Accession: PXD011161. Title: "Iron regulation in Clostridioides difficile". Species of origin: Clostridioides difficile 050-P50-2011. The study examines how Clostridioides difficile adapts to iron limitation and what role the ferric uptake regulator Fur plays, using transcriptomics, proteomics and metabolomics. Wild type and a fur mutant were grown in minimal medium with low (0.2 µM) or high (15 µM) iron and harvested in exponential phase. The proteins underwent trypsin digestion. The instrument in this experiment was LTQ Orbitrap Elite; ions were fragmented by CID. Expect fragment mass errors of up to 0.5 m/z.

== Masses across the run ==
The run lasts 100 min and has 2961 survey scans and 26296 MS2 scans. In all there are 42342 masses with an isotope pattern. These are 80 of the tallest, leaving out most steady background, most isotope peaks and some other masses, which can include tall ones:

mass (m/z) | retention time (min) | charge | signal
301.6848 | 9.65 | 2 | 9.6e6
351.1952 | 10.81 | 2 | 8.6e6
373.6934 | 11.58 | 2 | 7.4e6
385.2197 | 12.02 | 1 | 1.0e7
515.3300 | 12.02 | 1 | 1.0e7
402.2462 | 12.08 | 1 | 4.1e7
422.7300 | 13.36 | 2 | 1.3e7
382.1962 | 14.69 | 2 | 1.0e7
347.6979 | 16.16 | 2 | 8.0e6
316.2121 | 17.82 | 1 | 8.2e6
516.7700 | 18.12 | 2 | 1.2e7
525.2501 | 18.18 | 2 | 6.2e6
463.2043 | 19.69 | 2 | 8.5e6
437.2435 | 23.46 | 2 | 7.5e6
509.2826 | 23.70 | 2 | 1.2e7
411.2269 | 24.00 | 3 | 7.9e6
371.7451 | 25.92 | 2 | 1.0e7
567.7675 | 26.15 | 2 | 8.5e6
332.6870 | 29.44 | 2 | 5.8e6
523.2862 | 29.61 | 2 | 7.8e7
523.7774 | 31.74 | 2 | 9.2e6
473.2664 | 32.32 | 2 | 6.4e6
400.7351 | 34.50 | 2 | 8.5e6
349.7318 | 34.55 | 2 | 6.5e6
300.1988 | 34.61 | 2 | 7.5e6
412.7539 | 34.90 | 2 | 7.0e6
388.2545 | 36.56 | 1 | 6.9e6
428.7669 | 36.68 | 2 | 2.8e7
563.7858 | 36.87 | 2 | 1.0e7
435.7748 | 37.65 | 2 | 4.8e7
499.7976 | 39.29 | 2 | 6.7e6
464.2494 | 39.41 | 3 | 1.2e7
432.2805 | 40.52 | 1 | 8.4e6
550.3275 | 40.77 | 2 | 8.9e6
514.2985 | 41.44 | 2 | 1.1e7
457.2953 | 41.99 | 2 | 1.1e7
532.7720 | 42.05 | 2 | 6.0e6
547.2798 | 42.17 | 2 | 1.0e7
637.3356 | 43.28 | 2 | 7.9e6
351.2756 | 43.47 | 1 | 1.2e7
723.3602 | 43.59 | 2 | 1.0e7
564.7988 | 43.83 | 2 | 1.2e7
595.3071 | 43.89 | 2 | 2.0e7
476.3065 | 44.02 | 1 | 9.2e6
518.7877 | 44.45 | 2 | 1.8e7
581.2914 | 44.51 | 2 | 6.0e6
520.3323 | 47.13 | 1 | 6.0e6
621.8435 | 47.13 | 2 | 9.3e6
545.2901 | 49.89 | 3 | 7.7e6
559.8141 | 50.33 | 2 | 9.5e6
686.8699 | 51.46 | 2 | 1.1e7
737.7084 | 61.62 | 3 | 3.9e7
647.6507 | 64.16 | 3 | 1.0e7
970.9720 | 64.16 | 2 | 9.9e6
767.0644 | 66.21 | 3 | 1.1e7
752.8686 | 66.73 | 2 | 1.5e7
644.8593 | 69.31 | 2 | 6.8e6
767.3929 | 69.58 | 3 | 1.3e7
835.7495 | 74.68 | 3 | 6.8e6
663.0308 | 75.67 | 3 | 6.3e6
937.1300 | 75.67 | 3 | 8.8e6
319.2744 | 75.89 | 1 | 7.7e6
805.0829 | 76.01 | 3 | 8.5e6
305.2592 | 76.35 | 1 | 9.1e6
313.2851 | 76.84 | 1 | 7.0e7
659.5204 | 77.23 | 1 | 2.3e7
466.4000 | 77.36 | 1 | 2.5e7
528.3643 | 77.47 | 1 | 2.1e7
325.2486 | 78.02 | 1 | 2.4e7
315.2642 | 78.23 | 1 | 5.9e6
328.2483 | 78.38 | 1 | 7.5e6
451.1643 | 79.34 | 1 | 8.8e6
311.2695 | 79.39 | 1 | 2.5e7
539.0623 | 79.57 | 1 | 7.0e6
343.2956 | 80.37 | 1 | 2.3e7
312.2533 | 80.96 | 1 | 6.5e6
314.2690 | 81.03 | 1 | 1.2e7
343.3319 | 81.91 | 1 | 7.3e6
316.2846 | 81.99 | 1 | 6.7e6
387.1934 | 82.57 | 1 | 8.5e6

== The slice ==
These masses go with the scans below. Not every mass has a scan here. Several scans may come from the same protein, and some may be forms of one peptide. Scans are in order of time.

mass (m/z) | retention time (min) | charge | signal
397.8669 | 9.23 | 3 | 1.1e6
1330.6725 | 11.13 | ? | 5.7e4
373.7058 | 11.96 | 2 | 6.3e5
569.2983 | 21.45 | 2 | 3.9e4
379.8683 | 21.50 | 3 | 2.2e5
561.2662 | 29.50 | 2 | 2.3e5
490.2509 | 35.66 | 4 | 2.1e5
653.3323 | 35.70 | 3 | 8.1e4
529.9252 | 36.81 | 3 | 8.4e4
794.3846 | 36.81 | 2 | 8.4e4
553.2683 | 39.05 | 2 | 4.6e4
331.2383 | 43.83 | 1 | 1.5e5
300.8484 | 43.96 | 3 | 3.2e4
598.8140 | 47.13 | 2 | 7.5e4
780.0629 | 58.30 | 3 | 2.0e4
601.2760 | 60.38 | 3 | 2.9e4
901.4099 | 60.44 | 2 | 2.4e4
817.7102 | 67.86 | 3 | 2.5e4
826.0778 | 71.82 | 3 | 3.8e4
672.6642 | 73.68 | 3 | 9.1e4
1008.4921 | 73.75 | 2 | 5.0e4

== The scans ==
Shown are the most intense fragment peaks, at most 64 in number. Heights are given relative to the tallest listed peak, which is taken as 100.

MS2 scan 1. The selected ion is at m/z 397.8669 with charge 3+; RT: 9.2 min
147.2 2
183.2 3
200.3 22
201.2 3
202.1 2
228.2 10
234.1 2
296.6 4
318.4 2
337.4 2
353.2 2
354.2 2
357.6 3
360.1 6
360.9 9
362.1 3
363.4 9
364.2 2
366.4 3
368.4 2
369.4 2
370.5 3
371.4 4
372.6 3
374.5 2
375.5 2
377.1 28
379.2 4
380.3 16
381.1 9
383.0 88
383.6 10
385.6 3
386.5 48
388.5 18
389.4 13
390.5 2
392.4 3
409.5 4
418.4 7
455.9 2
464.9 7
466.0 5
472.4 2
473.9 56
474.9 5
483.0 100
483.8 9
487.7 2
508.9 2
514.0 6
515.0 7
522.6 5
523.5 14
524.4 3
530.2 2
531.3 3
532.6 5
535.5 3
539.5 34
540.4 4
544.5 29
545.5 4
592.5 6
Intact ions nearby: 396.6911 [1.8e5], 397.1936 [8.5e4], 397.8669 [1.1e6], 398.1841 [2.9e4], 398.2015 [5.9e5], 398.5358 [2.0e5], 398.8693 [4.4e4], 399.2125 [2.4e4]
Fragment annotation:
483.0: y8++
473.9: y8-H2O++
539.5: y9++
200.3: a2
523.5: b9++
228.2: b2
360.9: y6++
Hits:
- NLEDKSDKDK	99%

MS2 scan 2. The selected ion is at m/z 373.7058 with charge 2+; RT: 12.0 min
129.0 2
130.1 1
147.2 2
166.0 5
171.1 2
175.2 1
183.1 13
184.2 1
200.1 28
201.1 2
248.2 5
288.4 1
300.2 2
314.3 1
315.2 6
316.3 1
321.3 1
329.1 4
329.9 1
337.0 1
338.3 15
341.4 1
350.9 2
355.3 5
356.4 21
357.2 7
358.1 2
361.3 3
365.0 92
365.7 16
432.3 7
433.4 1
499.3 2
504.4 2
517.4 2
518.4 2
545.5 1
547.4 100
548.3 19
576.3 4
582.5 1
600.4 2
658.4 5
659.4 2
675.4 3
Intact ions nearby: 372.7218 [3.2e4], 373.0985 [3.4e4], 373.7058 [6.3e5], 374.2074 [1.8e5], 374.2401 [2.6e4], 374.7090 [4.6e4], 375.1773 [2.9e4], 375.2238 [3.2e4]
Fragment annotation:
547.4: y5
365.0: p-H2O++
200.1: b2
548.3: y5 13C
338.3: y6++
183.1: b2-NH3
432.3: y4
315.2: b3
658.4: y6-NH3
248.2: y2
361.3: y3
675.4: y6
147.2: y1
659.4: y6-NH3 13C
433.4: y4 13C
Hits:
- AQDALTK	99%

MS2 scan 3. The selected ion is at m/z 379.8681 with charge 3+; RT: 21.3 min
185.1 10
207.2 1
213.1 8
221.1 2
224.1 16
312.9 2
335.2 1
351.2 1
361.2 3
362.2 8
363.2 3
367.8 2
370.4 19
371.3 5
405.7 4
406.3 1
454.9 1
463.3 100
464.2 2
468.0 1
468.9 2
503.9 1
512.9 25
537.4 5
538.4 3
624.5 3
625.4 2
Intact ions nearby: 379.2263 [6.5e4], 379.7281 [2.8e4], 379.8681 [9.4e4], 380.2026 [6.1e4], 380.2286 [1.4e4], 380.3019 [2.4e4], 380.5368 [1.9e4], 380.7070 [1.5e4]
Fragment annotation:
463.3: y8++
512.9: y9++
185.1: a2
213.1: b2
405.7: y7++
Hits:
- IVDGAYDKTR	90%

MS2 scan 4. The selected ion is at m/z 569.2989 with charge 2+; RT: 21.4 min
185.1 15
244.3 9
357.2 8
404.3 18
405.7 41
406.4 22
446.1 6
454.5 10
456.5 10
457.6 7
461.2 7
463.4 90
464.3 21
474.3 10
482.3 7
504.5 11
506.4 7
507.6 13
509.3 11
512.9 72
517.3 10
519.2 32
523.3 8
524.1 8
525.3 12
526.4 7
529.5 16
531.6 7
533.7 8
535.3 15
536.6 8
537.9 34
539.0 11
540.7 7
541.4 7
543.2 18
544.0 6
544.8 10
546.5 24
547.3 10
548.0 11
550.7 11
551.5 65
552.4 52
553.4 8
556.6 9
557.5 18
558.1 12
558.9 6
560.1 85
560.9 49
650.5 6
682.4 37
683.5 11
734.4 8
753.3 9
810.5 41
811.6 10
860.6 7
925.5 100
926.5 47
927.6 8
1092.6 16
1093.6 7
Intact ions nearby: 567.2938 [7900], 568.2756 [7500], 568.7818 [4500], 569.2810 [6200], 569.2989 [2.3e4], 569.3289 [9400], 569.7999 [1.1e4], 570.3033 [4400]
Same neutral mass as scan 3, at another charge and at about the same time. The peaks in common include that scan's y7++, y8++ and y9++.
Fragment annotation:
925.5: y8
463.4: y8++
560.1: p-H2O++
512.9: y9++
926.5: y8 13C
405.7: y7++
810.5: y7
682.4: y5
519.2: y4
404.3: y3
683.5: y5 13C
811.6: y7 13C
753.3: y6
357.2: a4
734.4: b7
482.3: b9++
Hits:
- IVDGAYDKTR	99%

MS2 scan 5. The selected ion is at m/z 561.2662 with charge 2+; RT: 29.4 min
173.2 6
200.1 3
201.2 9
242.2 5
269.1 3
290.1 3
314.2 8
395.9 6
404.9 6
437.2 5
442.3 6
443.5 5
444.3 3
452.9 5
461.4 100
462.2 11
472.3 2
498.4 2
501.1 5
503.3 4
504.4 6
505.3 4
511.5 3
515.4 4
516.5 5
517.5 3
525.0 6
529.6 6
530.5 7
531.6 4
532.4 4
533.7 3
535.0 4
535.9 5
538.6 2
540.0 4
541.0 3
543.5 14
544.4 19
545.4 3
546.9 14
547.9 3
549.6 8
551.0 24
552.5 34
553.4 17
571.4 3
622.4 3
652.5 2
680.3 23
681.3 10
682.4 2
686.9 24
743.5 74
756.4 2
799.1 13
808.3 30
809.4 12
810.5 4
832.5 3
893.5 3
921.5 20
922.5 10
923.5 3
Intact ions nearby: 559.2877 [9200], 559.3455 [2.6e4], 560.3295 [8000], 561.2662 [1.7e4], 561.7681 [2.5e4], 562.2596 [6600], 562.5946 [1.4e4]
Fragment annotation:
461.4: y7++
552.5: p-H2O++
808.3: y6
680.3: y5
921.5: y7
809.4: y6 13C
681.3: y5 13C
922.5: y7 13C
201.2: b2
314.2: b3
173.2: a2
442.3: b4
437.2: y3
290.1: y2
832.5: b7
571.4: b5
Hits:
- SILQENM[+15.9949]DR	99%

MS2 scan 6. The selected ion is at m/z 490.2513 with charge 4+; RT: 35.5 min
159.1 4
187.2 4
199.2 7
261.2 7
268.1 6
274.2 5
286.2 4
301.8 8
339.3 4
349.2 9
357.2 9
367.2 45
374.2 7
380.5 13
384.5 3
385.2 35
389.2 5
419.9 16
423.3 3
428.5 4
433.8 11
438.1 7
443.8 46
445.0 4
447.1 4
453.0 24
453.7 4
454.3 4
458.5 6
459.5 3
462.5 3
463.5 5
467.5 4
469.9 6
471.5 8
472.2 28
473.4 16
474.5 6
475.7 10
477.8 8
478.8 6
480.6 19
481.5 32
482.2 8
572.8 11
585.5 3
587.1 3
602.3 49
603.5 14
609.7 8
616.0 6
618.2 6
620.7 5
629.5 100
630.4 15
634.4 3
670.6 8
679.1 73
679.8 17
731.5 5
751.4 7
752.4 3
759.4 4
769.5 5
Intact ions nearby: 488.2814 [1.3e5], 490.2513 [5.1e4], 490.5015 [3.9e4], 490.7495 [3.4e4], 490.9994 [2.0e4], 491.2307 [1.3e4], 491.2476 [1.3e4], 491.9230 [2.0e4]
Fragment annotation:
629.5: b10++
679.1: b11++
602.3: y5
472.2: y4-NH3
453.0: b11+++
419.9: b10+++
603.5: y5 13C
572.8: b9++ or y14+++
261.2: y2
374.2: y3
Hits:
- LEKDEEERNNVIDINK	90%

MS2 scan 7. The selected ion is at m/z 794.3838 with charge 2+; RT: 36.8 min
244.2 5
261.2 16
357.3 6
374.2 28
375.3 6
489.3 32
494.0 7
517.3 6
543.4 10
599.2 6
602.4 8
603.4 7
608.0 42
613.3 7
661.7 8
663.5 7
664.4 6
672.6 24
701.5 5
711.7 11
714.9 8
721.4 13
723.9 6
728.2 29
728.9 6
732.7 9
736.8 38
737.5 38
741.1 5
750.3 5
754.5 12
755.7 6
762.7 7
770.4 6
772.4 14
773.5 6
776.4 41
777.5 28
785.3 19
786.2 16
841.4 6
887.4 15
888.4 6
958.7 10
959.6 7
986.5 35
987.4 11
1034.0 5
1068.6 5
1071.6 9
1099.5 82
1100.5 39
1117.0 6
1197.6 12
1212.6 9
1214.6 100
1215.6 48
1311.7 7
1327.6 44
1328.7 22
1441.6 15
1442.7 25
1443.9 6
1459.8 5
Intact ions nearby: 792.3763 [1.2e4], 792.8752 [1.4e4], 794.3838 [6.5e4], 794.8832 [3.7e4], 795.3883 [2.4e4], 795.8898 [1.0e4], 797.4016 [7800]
Against scan 6, the neutral mass is about 370.22 Da lighter. The peaks in common include scan 6's y2, y3 and y5.
Fragment annotation:
1214.6: y10
1099.5: b9
1215.6: y10 13C
1327.6: b11
608.0: y10++ or b10++
1100.5: b9 13C
736.8: y12++
986.5: b8
489.3: y4
374.2: y3
672.6: y11++
1328.7: b11 13C
785.3: p-H2O++
261.2: y2
887.4: b7
1441.6: b12
721.4: b12++
1197.6: y10-NH3
987.4: b8 13C
543.4: y9++
602.4: y5
357.3: y3-NH3
375.3: y3 13C
888.4: b7 13C
701.5: y6
1068.6: y9-NH3
244.2: y2-NH3
Hits:
- DEEERNNVIDINK	99%

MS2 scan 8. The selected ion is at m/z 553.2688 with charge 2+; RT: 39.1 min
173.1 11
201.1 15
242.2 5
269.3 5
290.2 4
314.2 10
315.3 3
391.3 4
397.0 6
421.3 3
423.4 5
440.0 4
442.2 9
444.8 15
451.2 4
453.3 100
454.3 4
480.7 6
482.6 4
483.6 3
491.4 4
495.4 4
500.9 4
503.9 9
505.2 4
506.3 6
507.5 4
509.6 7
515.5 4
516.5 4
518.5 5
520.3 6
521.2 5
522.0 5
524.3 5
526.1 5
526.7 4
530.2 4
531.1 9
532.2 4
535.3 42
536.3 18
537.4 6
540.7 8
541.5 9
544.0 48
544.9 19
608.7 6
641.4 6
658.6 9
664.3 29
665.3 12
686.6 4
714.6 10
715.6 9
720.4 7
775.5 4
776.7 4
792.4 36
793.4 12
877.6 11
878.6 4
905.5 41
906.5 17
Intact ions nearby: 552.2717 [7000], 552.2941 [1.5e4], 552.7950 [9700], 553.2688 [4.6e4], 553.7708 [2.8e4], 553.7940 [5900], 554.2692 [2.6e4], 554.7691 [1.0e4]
Against scan 5, the neutral mass is about 15.99 Da lighter. The peaks in common include that scan's b2, b3, b4 and y2. Shifted by that mass, divided by the ion's charge: scan 5's y3 to 421.3, y5 to 664.3, y6 to 792.4, y7 to 905.5, y7++ to 453.3.
Fragment annotation:
453.3: y7++
544.0: p-H2O++
535.3: y4
905.5: y7
792.4: y6
664.3: y5
536.3: y4 13C
906.5: y7 13C
201.1: b2
793.4: y6 13C
665.3: y5 13C
173.1: a2
314.2: b3
442.2: b4
290.2: y2
421.3: y3
Hits:
- SILQENMDR	99%

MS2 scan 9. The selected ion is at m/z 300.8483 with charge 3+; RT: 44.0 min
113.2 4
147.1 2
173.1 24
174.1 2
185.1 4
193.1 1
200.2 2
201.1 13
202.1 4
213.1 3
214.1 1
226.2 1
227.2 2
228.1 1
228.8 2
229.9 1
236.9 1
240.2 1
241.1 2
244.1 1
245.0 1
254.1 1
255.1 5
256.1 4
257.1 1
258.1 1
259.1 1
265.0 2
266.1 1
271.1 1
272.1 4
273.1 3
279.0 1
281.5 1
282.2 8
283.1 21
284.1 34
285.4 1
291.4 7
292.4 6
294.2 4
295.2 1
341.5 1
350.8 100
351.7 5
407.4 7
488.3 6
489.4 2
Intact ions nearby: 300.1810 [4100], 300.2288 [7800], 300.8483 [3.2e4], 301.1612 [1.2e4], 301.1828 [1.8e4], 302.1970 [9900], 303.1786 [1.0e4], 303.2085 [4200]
Fragment annotation:
350.8: y6++
284.1: y2
173.1: a2
201.1: b2
407.4: y7++
488.3: y4
294.2: y5++
489.4: y4 13C
Hits:
- SLLVFGHK	99%

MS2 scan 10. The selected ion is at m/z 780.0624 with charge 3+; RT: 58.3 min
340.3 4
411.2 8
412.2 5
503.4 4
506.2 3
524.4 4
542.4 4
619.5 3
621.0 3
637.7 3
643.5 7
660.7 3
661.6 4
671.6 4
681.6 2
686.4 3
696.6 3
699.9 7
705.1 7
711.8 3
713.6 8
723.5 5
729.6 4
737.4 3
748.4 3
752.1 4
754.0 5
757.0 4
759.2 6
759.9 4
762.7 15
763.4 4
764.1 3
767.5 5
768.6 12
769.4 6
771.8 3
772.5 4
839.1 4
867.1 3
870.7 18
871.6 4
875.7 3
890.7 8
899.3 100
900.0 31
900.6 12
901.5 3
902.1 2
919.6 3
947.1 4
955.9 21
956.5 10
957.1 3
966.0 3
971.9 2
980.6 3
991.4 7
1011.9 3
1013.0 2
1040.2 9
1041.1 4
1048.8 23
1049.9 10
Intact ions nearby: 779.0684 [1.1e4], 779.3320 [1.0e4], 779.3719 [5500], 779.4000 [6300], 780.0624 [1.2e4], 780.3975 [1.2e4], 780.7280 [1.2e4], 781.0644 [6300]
Fragment annotation:
899.3: y16++
1048.8: y19++
955.9: y17++
870.7: y15++
713.6: b14-H2O++
411.2: b4-H2O
503.4: y4
619.5: y10++
Hits:
- EIDALGGQM[+15.9949]GLNIDKTYIQSR	90%

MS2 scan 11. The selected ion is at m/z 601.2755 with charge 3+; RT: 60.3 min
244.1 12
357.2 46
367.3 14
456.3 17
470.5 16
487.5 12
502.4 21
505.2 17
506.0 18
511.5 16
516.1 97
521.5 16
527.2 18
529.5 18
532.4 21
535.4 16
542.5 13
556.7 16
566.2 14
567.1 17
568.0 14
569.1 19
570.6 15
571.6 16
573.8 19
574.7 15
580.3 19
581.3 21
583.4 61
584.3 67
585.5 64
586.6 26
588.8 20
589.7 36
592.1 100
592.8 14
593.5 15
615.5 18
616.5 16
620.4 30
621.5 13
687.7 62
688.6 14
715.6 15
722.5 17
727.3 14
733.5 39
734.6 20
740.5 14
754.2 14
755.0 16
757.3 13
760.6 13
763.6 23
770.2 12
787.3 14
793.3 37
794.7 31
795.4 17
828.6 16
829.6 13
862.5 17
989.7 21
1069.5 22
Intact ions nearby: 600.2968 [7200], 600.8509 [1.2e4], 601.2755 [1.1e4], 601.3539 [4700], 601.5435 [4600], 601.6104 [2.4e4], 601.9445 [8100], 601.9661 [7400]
Fragment annotation:
592.1: b10++
733.5: y6
793.3: b7
620.4: y5
1069.5: b9
734.6: y6 13C
505.2: y4 or y8++
862.5: y7
722.5: b6
535.4: b9++
828.6: b14++
621.5: y5 13C
Hits:
- NYSEEVAFEIDQETK	90%

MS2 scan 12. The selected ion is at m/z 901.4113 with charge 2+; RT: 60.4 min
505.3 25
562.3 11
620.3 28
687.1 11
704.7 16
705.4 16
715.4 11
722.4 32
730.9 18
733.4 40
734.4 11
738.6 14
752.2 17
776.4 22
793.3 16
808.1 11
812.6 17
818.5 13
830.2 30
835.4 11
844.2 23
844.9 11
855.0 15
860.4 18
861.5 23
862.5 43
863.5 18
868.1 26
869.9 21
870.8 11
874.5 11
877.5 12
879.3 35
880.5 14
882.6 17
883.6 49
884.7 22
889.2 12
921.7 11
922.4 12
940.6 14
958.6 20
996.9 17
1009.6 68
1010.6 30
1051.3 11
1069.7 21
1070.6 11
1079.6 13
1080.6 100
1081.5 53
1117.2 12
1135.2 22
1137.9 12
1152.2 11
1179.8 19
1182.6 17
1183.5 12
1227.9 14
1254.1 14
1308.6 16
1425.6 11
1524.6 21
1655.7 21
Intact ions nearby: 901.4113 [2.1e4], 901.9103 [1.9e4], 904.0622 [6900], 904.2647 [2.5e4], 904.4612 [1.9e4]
Same neutral mass as scan 11, at another charge and at about the same time. Recurring here: that scan's b6, b9, y5, y6 and y7.
Fragment annotation:
1080.6: y9
1009.6: y8
1081.5: y9 13C
862.5: y7
733.4: y6
722.4: b6
1010.6: y8 13C
620.3: y5
505.3: y4
776.4: b7-NH3
1655.7: b14
1069.7: b9
1179.8: y10
863.5: y7 13C
1182.6: b10
1308.6: y11
705.4: b6-NH3
940.6: b8
922.4: b8-H2O
1183.5: b10 13C
734.4: y6 13C
715.4: y6-H2O
1425.6: b12
1070.6: b9 13C
Hits:
- NYSEEVAFEIDQETK	99%

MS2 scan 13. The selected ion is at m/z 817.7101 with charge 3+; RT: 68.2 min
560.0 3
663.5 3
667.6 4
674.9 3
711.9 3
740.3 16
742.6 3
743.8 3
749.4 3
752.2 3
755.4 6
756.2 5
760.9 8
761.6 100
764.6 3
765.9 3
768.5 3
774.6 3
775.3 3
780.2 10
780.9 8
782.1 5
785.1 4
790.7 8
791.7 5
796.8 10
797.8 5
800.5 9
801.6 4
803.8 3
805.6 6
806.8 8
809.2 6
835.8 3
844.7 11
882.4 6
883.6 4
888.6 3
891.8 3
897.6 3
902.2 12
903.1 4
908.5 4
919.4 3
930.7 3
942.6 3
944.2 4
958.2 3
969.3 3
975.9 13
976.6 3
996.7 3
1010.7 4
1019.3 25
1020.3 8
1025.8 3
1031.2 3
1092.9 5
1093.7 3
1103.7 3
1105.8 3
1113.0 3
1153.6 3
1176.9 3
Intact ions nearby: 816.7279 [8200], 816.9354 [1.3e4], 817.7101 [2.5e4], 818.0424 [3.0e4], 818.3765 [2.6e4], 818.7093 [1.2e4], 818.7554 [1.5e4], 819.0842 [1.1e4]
Fragment annotation:
1019.3: y18++
975.9: y17++
902.2: y16++
844.7: y15++
780.2: y21+++
882.4: y8
883.6: y8 13C
Hits:
- LGPM[+15.9949]SFDSDDEVFLGNSFSSKR	90%

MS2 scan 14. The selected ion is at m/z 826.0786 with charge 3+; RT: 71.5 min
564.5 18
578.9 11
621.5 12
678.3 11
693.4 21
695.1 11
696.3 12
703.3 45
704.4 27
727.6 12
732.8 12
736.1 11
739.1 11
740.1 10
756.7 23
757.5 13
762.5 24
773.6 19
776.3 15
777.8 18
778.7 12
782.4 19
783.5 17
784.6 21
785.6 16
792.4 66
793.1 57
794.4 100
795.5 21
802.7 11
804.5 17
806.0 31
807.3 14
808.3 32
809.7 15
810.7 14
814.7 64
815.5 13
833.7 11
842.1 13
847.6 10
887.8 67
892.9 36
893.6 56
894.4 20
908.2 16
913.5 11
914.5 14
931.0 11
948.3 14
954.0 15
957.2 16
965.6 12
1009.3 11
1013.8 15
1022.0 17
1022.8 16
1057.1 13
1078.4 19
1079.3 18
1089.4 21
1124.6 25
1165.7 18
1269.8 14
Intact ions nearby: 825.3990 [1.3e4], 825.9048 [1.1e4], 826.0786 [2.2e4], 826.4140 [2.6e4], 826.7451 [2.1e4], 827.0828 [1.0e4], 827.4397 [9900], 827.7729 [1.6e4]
Fragment annotation:
794.4: y7
887.8: y16++
792.4: b14++
893.6: y8
703.3: b6
892.9: b16++
693.4: y6
795.5: y7 13C
894.4: y8 13C
1078.4: y10 or b19++
782.4: y14++ or b7-H2O
1165.7: b21++
564.5: y5
957.2: b17++
1269.8: b11
842.1: b15++
913.5: b8
578.9: b10++
Hits:
- AFNKELPLNEIENAVTEENSSK	99%

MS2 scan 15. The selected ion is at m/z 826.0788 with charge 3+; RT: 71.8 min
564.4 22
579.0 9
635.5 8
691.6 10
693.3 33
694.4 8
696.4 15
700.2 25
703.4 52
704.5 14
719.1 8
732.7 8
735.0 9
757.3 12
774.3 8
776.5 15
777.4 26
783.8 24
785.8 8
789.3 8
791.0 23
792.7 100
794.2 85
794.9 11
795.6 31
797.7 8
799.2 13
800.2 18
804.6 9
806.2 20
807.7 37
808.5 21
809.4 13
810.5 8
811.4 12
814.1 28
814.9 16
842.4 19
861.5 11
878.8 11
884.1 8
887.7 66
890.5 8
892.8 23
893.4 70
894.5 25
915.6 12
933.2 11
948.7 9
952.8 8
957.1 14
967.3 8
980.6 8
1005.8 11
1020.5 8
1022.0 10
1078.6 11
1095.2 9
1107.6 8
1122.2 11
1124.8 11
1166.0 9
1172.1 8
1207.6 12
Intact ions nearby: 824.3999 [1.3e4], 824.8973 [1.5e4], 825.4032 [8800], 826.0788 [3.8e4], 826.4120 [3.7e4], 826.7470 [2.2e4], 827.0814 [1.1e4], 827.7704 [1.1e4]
Same precursor as scan 14 and at about the same time. The peaks in common include scan 14's b15++, b16++, b17++, y5, y6, y7, y8 and y16++.
Fragment annotation:
792.7: b14++
794.2: y7
893.4: y8
887.7: y16++
703.4: b6
693.3: y6
777.4: y7-NH3
700.2: b12++
894.5: y8 13C
892.8: b16++
564.4: y5
842.4: b15++
704.5: b6 13C
957.1: b17++
1207.6: y11
1078.6: b19++ or y10
1122.2: b20++
1022.0: b18++
579.0: b10++
635.5: b11++
694.4: y6 13C
Hits:
- AFNKELPLNEIENAVTEENSSK	99%

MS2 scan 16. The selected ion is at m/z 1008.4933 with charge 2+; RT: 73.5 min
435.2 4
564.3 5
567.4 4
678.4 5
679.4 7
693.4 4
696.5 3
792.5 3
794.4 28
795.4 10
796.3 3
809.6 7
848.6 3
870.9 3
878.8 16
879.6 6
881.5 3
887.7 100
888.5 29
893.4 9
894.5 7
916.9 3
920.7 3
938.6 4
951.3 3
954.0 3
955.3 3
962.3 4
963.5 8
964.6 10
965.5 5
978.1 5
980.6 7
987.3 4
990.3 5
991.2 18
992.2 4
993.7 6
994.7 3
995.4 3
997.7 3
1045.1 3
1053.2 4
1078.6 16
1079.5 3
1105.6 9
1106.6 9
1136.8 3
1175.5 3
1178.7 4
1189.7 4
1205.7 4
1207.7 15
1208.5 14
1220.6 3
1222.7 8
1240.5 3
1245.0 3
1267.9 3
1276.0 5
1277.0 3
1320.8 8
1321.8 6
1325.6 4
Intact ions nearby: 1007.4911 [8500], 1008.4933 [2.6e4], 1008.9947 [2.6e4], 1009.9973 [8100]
Against scan 14, this peptide measures about 460.24 Da lighter. Recurring here: scan 14's y5, y6, y7, y8 and y16++. Moved by the same mass: that scan's b11 to 809.6 (b7 here).
Fragment annotation:
887.7: y16++
794.4: y7
878.8: y16-H2O++
1078.6: y10
1207.7: y11
1208.5: y11 13C
795.4: y7 13C
964.6: y9
893.4: y8
1105.6: b10-H2O
1222.7: b11
1320.8: y12
679.4: b6-NH3
809.6: b7
1321.8: y12 13C
678.4: b6-H2O
564.3: y5
965.5: y9 13C
1205.7: b11-NH3
693.4: y6
1189.7: y11-H2O
567.4: b5
938.6: b8
696.5: b6
1079.5: y10 13C
920.7: b8-H2O
792.5: b7-NH3
Hits:
- ELPLNEIENAVTEENSSK	99%

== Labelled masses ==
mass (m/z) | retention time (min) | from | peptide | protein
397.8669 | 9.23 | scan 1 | NLEDKSDKDK | ATP-dependent zinc metalloprotease FtsH (A0A160X5H7)
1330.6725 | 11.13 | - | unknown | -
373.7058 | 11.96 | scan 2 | AQDALTK | Zinc transporter ZupT (A0AAX3GZU7)
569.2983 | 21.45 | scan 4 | IVDGAYDKTR | ATP-dependent zinc metalloprotease FtsH (A0A160X5H7)
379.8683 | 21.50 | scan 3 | IVDGAYDKTR | ATP-dependent zinc metalloprotease FtsH (A0A160X5H7)
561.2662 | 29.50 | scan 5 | SILQENM[+15.9949]DR | ATP-dependent zinc metalloprotease FtsH (A0A160X5H7)
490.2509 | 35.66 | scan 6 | LEKDEEERNNVIDINK | ATP-dependent zinc metalloprotease FtsH (A0A160X5H7)
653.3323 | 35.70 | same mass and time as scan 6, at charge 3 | LEKDEEERNNVIDINK | ATP-dependent zinc metalloprotease FtsH (A0A160X5H7)
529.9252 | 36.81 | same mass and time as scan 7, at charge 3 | DEEERNNVIDINK | ATP-dependent zinc metalloprotease FtsH (A0A160X5H7)
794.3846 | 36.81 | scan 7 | DEEERNNVIDINK | ATP-dependent zinc metalloprotease FtsH (A0A160X5H7)
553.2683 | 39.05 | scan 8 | SILQENMDR | ATP-dependent zinc metalloprotease FtsH (A0A160X5H7)
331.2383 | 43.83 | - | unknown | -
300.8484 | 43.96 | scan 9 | SLLVFGHK | ppaC
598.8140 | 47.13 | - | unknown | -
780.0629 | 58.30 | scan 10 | EIDALGGQM[+15.9949]GLNIDKTYIQSR | mnmG
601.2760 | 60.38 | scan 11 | NYSEEVAFEIDQETK | ATP-dependent zinc metalloprotease FtsH (A0A160X5H7)
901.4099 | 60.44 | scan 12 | NYSEEVAFEIDQETK | ATP-dependent zinc metalloprotease FtsH (A0A160X5H7)
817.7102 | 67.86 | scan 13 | LGPM[+15.9949]SFDSDDEVFLGNSFSSKR | ATP-dependent zinc metalloprotease FtsH (A0A160X5H7)
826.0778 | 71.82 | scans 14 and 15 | AFNKELPLNEIENAVTEENSSK | ATP-dependent zinc metalloprotease FtsH (A0A160X5H7)
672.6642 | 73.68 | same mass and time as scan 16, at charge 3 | ELPLNEIENAVTEENSSK | ATP-dependent zinc metalloprotease FtsH (A0A160X5H7)
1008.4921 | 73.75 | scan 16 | ELPLNEIENAVTEENSSK | ATP-dependent zinc metalloprotease FtsH (A0A160X5H7)

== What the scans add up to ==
- Scans 1, 3, 4, 5, 6, 7, 8, 11, 12, 13, 14, 15 and 16: 9 peptides of ATP-dependent zinc metalloprotease FtsH (ftsH_3, A0A160X5H7). These scans cover residues 522-558, 560-578, 600-621 and 631-656 of its 656 residues.